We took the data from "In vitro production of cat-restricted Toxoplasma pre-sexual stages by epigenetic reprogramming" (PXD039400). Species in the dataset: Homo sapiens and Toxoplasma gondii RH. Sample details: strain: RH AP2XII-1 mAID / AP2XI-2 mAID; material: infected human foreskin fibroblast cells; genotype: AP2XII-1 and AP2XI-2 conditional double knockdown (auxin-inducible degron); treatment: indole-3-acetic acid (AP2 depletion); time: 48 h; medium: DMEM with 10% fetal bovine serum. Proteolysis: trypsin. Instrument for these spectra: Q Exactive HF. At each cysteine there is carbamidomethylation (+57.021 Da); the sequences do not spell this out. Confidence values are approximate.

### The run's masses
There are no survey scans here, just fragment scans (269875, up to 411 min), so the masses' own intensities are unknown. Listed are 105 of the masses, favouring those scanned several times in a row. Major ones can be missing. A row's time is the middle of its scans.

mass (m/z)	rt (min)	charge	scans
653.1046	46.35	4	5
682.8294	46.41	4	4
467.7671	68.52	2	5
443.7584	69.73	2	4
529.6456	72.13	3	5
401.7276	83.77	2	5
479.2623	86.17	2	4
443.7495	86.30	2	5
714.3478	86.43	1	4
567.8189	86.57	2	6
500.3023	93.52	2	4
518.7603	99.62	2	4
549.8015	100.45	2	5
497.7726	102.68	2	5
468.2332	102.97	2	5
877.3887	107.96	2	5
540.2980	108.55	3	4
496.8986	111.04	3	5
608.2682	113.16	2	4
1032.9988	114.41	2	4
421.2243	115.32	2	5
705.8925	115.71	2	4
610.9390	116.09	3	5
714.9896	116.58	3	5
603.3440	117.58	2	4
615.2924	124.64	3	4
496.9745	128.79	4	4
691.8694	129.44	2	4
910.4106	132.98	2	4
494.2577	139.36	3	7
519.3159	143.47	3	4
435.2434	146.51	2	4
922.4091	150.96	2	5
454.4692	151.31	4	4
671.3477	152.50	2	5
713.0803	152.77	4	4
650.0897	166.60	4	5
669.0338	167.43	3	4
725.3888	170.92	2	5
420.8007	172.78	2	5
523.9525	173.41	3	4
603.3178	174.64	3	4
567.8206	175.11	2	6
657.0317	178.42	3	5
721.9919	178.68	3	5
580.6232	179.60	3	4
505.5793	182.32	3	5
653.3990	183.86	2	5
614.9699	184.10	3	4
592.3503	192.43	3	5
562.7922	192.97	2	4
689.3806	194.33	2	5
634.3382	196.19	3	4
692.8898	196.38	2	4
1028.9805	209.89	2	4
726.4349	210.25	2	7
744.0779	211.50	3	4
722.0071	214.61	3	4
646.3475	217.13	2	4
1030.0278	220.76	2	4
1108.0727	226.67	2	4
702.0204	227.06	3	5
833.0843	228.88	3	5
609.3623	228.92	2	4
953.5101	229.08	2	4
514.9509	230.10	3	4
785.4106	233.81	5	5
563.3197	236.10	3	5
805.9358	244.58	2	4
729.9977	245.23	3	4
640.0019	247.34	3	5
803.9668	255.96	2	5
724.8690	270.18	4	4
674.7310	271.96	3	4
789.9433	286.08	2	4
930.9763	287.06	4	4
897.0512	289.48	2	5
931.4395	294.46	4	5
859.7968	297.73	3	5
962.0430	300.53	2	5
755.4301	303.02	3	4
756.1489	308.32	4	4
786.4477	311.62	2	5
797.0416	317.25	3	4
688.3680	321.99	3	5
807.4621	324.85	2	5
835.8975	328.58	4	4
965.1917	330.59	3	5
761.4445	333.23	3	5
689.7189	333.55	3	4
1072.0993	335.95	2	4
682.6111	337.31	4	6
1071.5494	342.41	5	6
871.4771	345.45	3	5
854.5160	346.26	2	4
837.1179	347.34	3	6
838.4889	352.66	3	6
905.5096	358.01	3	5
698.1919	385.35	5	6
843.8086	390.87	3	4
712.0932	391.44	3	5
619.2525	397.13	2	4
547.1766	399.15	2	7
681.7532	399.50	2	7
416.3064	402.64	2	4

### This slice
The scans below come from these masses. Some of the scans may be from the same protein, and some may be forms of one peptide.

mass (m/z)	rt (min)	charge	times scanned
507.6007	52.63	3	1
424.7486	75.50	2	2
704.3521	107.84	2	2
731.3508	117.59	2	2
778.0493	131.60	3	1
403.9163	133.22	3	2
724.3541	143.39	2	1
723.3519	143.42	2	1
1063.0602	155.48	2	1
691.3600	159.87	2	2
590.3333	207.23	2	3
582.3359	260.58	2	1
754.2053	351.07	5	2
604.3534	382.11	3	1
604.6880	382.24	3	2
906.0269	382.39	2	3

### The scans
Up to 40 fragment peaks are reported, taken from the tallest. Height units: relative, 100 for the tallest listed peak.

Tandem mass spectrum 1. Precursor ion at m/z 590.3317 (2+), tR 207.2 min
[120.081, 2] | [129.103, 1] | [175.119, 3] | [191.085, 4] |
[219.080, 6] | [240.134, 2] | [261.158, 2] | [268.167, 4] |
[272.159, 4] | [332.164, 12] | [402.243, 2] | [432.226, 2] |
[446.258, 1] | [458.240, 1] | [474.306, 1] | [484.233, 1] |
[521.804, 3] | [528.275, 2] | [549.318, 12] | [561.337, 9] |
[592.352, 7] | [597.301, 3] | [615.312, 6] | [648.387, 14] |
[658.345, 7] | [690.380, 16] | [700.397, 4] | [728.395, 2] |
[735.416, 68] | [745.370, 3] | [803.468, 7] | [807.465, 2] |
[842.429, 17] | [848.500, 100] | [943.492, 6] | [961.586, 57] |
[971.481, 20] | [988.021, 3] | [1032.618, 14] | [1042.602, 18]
Peak annotations: 175.119 y1, 402.243 y3, 549.318 y4, 648.387 y5, 735.416 y6, 848.500 y7, 961.586 y8, 1032.618 y9, 219.080 b2, 332.164 b3, 268.167 b3-CH4SO, 191.085 a2, 261.158 int. FL, 120.081 imm. F
Hits:
- M[Oxidation]ALLSVFLNR - 99%
Source protein: Aspartate carbamoyltransferase (BN1205_084770, B6KKZ3, Toxoplasma gondii)

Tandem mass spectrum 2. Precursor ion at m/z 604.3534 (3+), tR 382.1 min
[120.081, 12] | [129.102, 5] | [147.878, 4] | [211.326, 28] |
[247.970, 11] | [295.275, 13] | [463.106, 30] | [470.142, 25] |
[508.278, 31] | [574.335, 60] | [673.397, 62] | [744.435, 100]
Peak annotations: 574.335 y5, 673.397 y6, 744.435 y7, 508.278 int. PPDVV, 120.081 imm. F
Hits:
- LSPPDVVLFVAVASQLR - 60%
Source protein: Aspartate carbamoyltransferase (BN1205_084770, B6KKZ3, Toxoplasma gondii), if the peptide is right

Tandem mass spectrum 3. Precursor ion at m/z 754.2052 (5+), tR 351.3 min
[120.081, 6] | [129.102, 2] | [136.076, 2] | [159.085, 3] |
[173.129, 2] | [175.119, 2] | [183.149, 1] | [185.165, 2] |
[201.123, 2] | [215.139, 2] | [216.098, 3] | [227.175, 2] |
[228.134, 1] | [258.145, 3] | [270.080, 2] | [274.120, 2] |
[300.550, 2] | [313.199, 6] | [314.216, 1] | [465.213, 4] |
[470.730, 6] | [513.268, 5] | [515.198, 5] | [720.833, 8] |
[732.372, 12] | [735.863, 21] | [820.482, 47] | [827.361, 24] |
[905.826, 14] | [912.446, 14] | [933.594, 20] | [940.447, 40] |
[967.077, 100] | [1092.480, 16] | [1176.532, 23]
Peak annotations: 175.119 y1, 967.077 y17++, 313.199 b3, 827.361 b7, 940.447 b8, 470.730 b8++, 720.833 b14++, 129.102 a2, 912.446 a8, 173.129 int. LS-CO, 201.123 int. LS, 215.139 int. LT, 216.098 int. SAG, 227.175 int. LL, 228.134 int. VQ, 274.120 int. CL
Hits:
- VGRPPCCLLSAGDGAGEHPTQALLDLLTVVQLRPR - 60%
Source protein: Aspartate carbamoyltransferase (BN1205_084770, B6KKZ3, Toxoplasma gondii), if the peptide is right

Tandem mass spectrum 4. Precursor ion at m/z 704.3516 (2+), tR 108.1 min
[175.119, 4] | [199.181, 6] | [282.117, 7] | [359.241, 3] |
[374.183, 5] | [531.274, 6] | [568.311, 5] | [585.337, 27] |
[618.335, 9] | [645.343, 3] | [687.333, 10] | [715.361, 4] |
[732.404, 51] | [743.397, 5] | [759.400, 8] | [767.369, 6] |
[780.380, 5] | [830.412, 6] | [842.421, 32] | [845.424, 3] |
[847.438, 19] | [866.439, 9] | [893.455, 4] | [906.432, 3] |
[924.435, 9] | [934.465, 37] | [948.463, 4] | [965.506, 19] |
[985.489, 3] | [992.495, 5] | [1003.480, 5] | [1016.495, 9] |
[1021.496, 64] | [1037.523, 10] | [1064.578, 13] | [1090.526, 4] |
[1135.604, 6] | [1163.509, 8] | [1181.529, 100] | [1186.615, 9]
Peak annotations: 175.119 y1, 359.241 y3, 585.337 y5, 732.404 y6, 847.438 y7, 934.465 y8, 1021.496 y9, 1181.529 y10, 568.311 y5-NH3, 830.412 y7-NH3, 1003.480 y9-H2O, 1163.509 y10-H2O, 199.181 a2
Hits:
- LICSSDFPEAIR - 99%
Source protein: Aspartate carbamoyltransferase (BN1205_084770, B6KKZ3, Toxoplasma gondii)

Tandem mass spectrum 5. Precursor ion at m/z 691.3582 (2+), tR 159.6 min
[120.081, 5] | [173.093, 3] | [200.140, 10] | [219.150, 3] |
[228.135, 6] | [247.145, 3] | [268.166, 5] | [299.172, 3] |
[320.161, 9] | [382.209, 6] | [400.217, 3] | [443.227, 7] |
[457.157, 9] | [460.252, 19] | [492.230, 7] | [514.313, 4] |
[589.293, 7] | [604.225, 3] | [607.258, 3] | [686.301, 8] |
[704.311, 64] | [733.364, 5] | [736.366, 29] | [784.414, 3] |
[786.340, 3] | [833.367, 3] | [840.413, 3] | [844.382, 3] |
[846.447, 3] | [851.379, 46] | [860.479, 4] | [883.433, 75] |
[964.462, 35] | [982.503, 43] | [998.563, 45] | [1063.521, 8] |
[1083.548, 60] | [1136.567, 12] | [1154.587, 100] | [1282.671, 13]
Peak annotations: 460.252 y4, 589.293 y5, 736.366 y6, 883.433 y7, 982.503 y8, 1083.548 y9, 1154.587 y10, 228.135 b2, 299.172 b3, 400.217 b4, 443.227 y4-NH3, 1136.567 y10-H2O, 382.209 b4-H2O, 200.140 a2, 219.150 int. VF-CO, 247.145 int. VF, 120.081 imm. F
Hits:
- NIATVFFEPSTR - 99%
Source protein: Aspartate carbamoyltransferase (BN1205_084770, B6KKZ3, Toxoplasma gondii)
Probable co-eluting peptide: TAFVLFPDEDTK, charge 2, m/z 691.85; its peaks: 173.093 b2, 320.161 b3, 492.230 y4, 607.258 y5, 704.311 y6, 851.379 y7, 964.462 y8

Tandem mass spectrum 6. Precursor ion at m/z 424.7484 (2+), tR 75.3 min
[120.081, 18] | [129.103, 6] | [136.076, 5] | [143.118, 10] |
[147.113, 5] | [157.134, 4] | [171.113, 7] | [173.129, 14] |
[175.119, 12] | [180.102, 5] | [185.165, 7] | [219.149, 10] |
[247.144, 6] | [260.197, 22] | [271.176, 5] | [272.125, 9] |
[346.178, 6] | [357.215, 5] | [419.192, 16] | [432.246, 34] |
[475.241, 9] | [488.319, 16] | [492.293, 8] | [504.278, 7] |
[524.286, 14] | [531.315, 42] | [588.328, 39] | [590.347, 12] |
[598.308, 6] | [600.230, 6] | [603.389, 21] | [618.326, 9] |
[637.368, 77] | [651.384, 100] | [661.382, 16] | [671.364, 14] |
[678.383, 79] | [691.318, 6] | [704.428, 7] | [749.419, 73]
Peak annotations: 147.113 y1, 260.197 y2, 432.246 y4, 531.315 y5, 678.383 y6, 749.419 y7, 171.113 b2, 129.103 y1-H2O, 357.215 y3-H2O, 143.118 a2, 272.125 int. VGD, 419.192 int. FVGD, 120.081 imm. F
Hits:
- VAFVGDLK - 99%
Source protein: Aspartate carbamoyltransferase (BN1205_084770, B6KKZ3, Toxoplasma gondii)

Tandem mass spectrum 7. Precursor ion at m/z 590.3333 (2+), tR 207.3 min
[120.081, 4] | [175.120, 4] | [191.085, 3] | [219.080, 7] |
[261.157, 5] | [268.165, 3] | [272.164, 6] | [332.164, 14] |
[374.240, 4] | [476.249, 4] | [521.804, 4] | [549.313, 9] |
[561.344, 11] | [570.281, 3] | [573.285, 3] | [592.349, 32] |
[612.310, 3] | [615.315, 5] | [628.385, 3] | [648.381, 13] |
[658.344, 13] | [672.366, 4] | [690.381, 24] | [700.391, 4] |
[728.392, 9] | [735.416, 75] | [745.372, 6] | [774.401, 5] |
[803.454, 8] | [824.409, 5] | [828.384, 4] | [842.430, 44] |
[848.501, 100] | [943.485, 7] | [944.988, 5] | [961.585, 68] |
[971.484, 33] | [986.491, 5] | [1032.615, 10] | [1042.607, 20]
The same precursor as scan 1 and at about the same time. The peaks in common include scan 1's b3, y1, y4, y5, y6, y7, y8 and y9.
Peak annotations: 175.120 y1, 549.313 y4, 648.381 y5, 735.416 y6, 848.501 y7, 961.585 y8, 1032.615 y9, 219.080 b2, 332.164 b3, 268.165 b3-CH4SO, 191.085 a2, 120.081 imm. F
Hits:
- M[Oxidation]ALLSVFLNR - 99%
Source protein: Aspartate carbamoyltransferase (BN1205_084770, B6KKZ3, Toxoplasma gondii)

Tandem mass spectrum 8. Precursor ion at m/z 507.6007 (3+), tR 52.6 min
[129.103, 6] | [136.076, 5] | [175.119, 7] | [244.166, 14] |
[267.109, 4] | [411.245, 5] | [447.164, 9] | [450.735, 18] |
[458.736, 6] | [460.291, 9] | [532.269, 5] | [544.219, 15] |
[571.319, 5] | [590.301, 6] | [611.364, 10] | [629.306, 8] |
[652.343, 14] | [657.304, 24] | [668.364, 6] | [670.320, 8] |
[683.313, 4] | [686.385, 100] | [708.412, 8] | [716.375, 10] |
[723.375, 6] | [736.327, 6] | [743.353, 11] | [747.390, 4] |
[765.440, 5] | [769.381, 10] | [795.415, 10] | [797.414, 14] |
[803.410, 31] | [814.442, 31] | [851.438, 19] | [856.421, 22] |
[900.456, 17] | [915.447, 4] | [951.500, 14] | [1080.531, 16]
Peak annotations: 175.119 y1, 460.291 y4, 686.385 y6, 814.442 y7, 951.500 y8, 1080.531 y9, 590.301 y10++, 571.319 y5-H2O, 668.364 y6-H2O, 797.414 y7-NH3, 532.269 y9-NH3++, 915.447 b8-NH3, 267.109 int. EH
Hits:
- NNLVEHQPEATLR - 99%
Source protein: Aspartate carbamoyltransferase (BN1205_084770, B6KKZ3, Toxoplasma gondii)
Probable co-eluting peptide: LPSCQAIPK, charge 2, m/z 507.28; its peaks: 244.166 y2, 657.304 b6, 716.375 y6, 803.410 y7, 900.456 y8

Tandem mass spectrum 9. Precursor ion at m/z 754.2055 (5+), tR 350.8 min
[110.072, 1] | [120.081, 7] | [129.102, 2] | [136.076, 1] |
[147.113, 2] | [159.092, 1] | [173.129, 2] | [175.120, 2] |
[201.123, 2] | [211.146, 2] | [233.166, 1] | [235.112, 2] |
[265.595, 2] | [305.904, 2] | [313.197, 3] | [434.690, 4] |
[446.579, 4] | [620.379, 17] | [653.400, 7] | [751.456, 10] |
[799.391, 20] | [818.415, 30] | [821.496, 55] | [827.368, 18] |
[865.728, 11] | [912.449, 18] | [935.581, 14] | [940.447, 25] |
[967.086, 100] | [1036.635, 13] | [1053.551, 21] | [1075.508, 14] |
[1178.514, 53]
Peak annotations: 175.120 y1, 967.086 y17++, 313.197 b3, 827.368 b7, 940.447 b8, 1053.551 b9, 751.456 y6-NH3, 129.102 a2, 110.072 imm. H
Hits:
- VGRPPCCLLSAGDGAGEHPTQALLDLLTVVQLRPR - 60%
Source protein: Aspartate carbamoyltransferase (BN1205_084770, B6KKZ3, Toxoplasma gondii), if the peptide is right

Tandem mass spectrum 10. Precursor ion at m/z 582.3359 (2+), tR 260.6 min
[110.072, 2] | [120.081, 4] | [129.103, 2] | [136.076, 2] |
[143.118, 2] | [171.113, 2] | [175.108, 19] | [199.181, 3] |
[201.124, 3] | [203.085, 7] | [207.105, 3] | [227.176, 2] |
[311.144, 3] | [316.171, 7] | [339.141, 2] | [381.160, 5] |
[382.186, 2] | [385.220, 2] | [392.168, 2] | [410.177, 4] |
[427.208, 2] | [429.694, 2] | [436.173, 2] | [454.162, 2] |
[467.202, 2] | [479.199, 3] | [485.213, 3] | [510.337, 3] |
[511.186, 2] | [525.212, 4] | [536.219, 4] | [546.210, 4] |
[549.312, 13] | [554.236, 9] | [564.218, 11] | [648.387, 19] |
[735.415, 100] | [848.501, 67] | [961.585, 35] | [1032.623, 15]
Relative to scan 1, the neutral mass is about 15.99 Da lighter. Shared peaks include scan 1's y4, y5, y6, y7, y8 and y9. Shifted by that mass: that scan's b2 to 203.085, b3 to 316.171.
Peak annotations: 549.312 y4, 648.387 y5, 735.415 y6, 848.501 y7, 961.585 y8, 1032.623 y9, 203.085 b2, 316.171 b3, 385.220 y3-NH3, 199.181 int. LL-CO, 201.124 int. LS, 227.176 int. LL, 120.081 imm. F
Hits:
- MALLSVFLNR - 99%
Source protein: Aspartate carbamoyltransferase (BN1205_084770, B6KKZ3, Toxoplasma gondii)

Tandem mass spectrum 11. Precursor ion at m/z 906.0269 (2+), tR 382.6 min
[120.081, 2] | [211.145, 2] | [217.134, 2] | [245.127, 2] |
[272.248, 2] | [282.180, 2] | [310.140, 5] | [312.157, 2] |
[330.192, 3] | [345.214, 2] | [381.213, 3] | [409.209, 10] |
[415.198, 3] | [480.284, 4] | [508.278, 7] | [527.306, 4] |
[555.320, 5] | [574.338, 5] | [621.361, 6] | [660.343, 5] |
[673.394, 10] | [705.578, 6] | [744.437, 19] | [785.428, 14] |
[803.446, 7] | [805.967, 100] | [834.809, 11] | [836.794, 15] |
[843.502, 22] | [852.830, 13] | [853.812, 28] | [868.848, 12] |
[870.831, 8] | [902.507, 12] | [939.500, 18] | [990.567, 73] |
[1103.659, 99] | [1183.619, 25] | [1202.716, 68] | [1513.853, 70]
Peak annotations: 574.338 y5, 673.394 y6, 744.437 y7, 843.502 y8, 990.567 y9, 1103.659 y10, 1202.716 y11, 1513.853 y14, 805.967 y15++, 310.140 int. PPD, 312.157 int. PDV, 409.209 int. PPDV, 508.278 int. PPDVV, 621.361 int. PPDVVL, 120.081 imm. F
Hits:
- LSPPDVVLFVAVASQLR - 99%
Source protein: Aspartate carbamoyltransferase (BN1205_084770, B6KKZ3, Toxoplasma gondii)

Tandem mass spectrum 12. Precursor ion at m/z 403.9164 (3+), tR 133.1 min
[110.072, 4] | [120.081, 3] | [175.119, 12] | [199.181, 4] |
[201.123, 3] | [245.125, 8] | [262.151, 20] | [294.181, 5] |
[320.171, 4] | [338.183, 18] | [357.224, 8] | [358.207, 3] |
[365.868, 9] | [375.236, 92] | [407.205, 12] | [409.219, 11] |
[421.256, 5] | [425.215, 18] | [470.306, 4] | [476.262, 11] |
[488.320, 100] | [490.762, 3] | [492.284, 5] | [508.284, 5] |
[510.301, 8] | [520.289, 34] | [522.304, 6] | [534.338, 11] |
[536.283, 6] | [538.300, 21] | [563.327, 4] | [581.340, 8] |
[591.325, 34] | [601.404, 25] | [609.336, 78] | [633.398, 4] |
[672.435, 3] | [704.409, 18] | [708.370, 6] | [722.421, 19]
Peak annotations: 175.119 y1, 262.151 y2, 375.236 y3, 488.320 y4, 601.404 y5, 672.435 y6, 201.123 b2, 338.183 b3, 425.215 b4, 538.300 b5, 609.336 b6, 722.421 b7, 245.125 y2-NH3, 357.224 y3-H2O, 358.207 y3-NH3, 470.306 y4-H2O, 320.171 b3-H2O, 407.205 b4-H2O, 520.289 b5-H2O, 591.325 b6-H2O, 704.409 b7-H2O, 510.301 a5, 581.340 a6, 409.219 int. HSLA, 110.072 imm. H
Hits:
- TVHSLALLLSR - 99%
Source protein: Aspartate carbamoyltransferase (BN1205_084770, B6KKZ3, Toxoplasma gondii)

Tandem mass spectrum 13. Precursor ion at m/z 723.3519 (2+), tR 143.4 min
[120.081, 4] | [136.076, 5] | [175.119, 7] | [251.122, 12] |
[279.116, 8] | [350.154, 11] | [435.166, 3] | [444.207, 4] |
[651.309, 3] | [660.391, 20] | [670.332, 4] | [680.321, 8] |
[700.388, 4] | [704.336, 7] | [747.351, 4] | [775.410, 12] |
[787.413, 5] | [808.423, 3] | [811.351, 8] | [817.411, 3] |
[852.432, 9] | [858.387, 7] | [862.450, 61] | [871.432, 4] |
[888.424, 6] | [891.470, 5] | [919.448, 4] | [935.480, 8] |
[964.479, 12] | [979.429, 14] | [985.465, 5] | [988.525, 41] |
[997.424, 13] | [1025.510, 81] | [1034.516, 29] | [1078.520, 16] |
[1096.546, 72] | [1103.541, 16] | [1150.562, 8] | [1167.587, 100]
Peak annotations: 175.119 y1, 660.391 y5, 775.410 y6, 862.450 y7, 1025.510 y8, 1096.546 y9, 1167.587 y10, 279.116 b2, 350.154 b3, 1150.562 y10-NH3, 251.122 a2, 120.081 imm. F, 136.076 imm. Y
Hits:
- MFAAYSDCIVLR - 99%
Source protein: Aspartate carbamoyltransferase (BN1205_084770, B6KKZ3, Toxoplasma gondii)

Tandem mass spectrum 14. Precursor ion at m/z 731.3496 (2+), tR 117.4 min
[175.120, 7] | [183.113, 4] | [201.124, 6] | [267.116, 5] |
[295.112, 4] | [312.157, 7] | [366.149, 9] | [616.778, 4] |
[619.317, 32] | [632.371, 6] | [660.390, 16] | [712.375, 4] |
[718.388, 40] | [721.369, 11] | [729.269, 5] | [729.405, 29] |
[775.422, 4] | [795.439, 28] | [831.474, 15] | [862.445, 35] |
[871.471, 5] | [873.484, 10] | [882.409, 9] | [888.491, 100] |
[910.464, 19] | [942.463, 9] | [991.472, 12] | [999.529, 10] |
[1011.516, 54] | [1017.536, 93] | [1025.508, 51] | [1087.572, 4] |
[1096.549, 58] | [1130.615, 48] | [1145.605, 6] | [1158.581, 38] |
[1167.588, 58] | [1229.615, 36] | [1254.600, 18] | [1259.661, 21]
Against scan 13, the neutral mass is about 16.00 Da heavier. Shared peaks include scan 13's y1, y5, y6, y7, y8, y9 and y10. Shifted by that mass: that scan's b2 to 295.112, b3 to 366.149.
Peak annotations: 175.120 y1, 660.390 y5, 775.422 y6, 862.445 y7, 1025.508 y8, 1096.549 y9, 1167.588 y10, 295.112 b2, 366.149 b3, 267.116 a2
Hits:
- M[Oxidation]FAAYSDCIVLR - 99%
Source protein: Aspartate carbamoyltransferase (BN1205_084770, B6KKZ3, Toxoplasma gondii)

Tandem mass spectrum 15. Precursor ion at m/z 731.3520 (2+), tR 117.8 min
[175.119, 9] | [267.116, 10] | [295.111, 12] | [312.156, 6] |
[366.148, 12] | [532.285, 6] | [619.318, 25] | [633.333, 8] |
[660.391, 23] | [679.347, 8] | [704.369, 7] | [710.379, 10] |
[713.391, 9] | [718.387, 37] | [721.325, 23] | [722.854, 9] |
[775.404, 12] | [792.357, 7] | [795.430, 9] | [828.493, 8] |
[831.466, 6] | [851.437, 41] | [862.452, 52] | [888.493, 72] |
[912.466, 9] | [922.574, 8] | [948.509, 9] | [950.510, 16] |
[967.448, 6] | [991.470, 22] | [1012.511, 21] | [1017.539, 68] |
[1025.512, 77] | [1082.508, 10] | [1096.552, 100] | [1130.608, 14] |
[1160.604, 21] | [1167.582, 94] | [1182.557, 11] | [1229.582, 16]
Same precursor as scan 14 and at about the same time. Recurring here: scan 14's b3, y1, y5, y6, y7, y8, y9 and y10.
Peak annotations: 175.119 y1, 660.391 y5, 775.404 y6, 862.452 y7, 1025.512 y8, 1096.552 y9, 1167.582 y10, 295.111 b2, 366.148 b3, 267.116 a2
Hits:
- M[Oxidation]FAAYSDCIVLR - 99%
Source protein: Aspartate carbamoyltransferase (BN1205_084770, B6KKZ3, Toxoplasma gondii)

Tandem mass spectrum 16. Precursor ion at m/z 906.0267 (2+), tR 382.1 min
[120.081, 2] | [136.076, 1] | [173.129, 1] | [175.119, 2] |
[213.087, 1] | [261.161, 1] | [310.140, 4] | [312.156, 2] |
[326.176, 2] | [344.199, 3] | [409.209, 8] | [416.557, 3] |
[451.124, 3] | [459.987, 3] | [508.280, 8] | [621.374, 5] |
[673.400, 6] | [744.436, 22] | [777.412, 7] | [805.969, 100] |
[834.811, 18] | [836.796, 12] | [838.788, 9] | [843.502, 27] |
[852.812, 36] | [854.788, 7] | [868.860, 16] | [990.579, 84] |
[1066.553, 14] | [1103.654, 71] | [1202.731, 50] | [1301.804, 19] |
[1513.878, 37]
The same precursor as scan 11. Shared peaks include scan 11's y6, y7, y8, y9, y10, y11, y14 and y15++.
Peak annotations: 175.119 y1, 673.400 y6, 744.436 y7, 843.502 y8, 990.579 y9, 1103.654 y10, 1202.731 y11, 1301.804 y12, 1513.878 y14, 805.969 y15++, 173.129 a2, 213.087 int. PD, 261.161 int. LF, 310.140 int. PPD, 312.156 int. PDV, 409.209 int. PPDV, 508.280 int. PPDVV, 120.081 imm. F
Hits:
- LSPPDVVLFVAVASQLR - 99%
Source protein: Aspartate carbamoyltransferase (BN1205_084770, B6KKZ3, Toxoplasma gondii)

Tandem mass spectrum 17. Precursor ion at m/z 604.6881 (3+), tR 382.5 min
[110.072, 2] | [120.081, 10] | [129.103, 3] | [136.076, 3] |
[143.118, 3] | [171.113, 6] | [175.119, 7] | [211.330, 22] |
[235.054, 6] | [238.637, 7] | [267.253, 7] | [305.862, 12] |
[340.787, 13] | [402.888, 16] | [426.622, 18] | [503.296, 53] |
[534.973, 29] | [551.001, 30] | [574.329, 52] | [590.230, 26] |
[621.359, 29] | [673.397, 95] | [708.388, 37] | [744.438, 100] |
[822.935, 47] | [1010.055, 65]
Peak annotations: 175.119 y1, 503.296 y4, 574.329 y5, 673.397 y6, 744.438 y7, 708.388 b7, 143.118 int. VA-CO, 171.113 int. VA, 621.359 int. PPDVVL, 120.081 imm. F
Hits:
- LSPPDVVLFVAVASQLR at M+1 - 90%
Source protein: Aspartate carbamoyltransferase (BN1205_084770, B6KKZ3, Toxoplasma gondii)

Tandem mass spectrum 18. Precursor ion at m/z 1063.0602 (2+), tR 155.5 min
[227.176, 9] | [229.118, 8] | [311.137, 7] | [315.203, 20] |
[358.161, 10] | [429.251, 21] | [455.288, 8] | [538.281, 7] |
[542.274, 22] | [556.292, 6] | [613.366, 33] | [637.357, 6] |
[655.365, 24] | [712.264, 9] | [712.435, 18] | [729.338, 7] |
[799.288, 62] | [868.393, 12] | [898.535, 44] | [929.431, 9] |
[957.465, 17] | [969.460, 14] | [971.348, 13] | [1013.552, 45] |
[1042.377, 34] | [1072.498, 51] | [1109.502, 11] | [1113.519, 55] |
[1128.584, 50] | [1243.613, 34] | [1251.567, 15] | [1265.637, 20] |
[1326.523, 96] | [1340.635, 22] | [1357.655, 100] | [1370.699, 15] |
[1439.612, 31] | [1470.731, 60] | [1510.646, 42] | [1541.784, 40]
Peak annotations: none
Hits: unassigned

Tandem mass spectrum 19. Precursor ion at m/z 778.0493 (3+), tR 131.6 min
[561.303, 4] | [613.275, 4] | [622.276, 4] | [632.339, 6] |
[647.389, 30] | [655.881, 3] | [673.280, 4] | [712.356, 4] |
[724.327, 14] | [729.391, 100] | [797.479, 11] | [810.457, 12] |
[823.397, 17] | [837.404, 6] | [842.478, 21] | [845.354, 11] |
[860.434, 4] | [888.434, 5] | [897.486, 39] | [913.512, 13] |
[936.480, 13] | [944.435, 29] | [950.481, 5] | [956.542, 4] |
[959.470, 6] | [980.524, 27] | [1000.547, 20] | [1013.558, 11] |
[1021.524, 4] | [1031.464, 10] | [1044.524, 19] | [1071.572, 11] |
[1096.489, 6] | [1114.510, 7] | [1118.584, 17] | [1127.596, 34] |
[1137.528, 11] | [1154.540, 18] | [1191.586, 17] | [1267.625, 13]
Peak annotations: 561.303 y5, 632.339 y6, 729.391 y7, 842.478 y8, 913.512 y9, 1000.547 y10, 1071.572 y11, 673.280 b5, 944.435 b8, 1031.464 b9, 1114.510 b10-H2O, 622.276 b11-H2O++
Hits:
- FDCHLTAVSTEASALPASVAER - 99%
Source protein: Aspartate carbamoyltransferase (BN1205_084770, B6KKZ3, Toxoplasma gondii)
Probable co-eluting peptide: FSQFM[Oxidation]SYPIYVR, charge 2, m/z 777.38; its peaks: 647.389 y5, 810.457 y6, 897.486 y7, 1044.524 y8, 1191.586 y9

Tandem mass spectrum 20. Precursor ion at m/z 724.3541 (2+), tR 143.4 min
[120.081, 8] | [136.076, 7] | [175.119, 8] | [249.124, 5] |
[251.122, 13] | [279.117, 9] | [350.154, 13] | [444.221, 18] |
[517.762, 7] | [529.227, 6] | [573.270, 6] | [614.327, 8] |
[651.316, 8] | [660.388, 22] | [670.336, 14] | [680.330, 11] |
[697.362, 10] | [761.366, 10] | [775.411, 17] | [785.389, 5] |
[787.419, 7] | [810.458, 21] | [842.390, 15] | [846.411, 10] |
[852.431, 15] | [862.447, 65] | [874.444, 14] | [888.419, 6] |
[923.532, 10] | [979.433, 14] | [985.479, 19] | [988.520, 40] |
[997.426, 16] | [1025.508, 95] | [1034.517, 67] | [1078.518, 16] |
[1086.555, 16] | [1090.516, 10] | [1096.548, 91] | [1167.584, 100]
Peak annotations: 175.119 y1, 660.388 y5, 775.411 y6, 862.447 y7, 1025.508 y8, 1096.548 y9, 1167.584 y10, 279.117 b2, 350.154 b3, 251.122 a2, 120.081 imm. F, 136.076 imm. Y
Hits:
- MFAAYSDCIVLR at M+2 - 99%
Source protein: Aspartate carbamoyltransferase (BN1205_084770, B6KKZ3, Toxoplasma gondii)

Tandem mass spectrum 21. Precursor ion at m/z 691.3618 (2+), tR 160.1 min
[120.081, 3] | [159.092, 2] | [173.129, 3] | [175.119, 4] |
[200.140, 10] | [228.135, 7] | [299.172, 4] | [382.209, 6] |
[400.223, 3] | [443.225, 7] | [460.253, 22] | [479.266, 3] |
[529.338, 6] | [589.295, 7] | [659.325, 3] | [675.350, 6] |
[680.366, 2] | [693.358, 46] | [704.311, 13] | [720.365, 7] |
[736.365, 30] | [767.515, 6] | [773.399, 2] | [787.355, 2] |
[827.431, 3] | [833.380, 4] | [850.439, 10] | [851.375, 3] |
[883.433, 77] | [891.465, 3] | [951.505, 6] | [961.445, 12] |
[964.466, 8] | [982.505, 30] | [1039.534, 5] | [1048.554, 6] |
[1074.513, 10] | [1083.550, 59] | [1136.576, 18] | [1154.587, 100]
Same precursor as scan 5. The peaks in common include that scan's b4, y4, y5, y6, y7, y8, y9 and y10.
Peak annotations: 175.119 y1, 460.253 y4, 589.295 y5, 736.365 y6, 883.433 y7, 982.505 y8, 1083.550 y9, 1154.587 y10, 228.135 b2, 299.172 b3, 400.223 b4, 443.225 y4-NH3, 1136.576 y10-H2O, 382.209 b4-H2O, 200.140 a2, 120.081 imm. F
Hits:
- NIATVFFEPSTR - 99%
Source protein: Aspartate carbamoyltransferase (BN1205_084770, B6KKZ3, Toxoplasma gondii)
Probable co-eluting peptide: TAFVLFPDEDTK, charge 2, m/z 691.85; its peaks: 704.311 y6, 851.375 y7, 891.465 b8, 964.466 y8

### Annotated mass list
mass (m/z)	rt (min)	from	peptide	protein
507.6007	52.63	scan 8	NNLVEHQPEATLR	Aspartate carbamoyltransferase (B6KKZ3)
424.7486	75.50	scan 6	VAFVGDLK	Aspartate carbamoyltransferase (B6KKZ3)
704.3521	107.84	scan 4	LICSSDFPEAIR	Aspartate carbamoyltransferase (B6KKZ3)
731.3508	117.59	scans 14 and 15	M[Oxidation]FAAYSDCIVLR	Aspartate carbamoyltransferase (B6KKZ3)
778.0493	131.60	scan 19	FDCHLTAVSTEASALPASVAER	Aspartate carbamoyltransferase (B6KKZ3)
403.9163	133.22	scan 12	TVHSLALLLSR	Aspartate carbamoyltransferase (B6KKZ3)
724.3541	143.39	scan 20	MFAAYSDCIVLR at M+2	Aspartate carbamoyltransferase (B6KKZ3)
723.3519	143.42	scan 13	MFAAYSDCIVLR	Aspartate carbamoyltransferase (B6KKZ3)
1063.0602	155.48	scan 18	unknown	-
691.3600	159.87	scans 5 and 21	NIATVFFEPSTR	Aspartate carbamoyltransferase (B6KKZ3)
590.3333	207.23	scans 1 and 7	M[Oxidation]ALLSVFLNR	Aspartate carbamoyltransferase (B6KKZ3)
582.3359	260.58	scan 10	MALLSVFLNR	Aspartate carbamoyltransferase (B6KKZ3)
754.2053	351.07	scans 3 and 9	VGRPPCCLLSAGDGAGEHPTQALLDLLTVVQLRPR (uncertain)	Aspartate carbamoyltransferase (B6KKZ3), if the peptide is right
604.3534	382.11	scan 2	LSPPDVVLFVAVASQLR (uncertain)	Aspartate carbamoyltransferase (B6KKZ3), if the peptide is right
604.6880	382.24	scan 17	LSPPDVVLFVAVASQLR at M+1	Aspartate carbamoyltransferase (B6KKZ3)
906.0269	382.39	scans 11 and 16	LSPPDVVLFVAVASQLR	Aspartate carbamoyltransferase (B6KKZ3)

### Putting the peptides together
- Scans 1, 4, 5, 6, 7, 8, 10, 11, 12, 13, 14, 15, 16, 17, 19, 20 and 21: 9 peptides of Aspartate carbamoyltransferase (BN1205_084770, B6KKZ3, Toxoplasma gondii). These scans cover residues 44-60, 99-110, 150-161, 237-257, 261-293, 309-320 and 403-412 of its 423 residues. Scans 2, 3 and 9 may belong here too.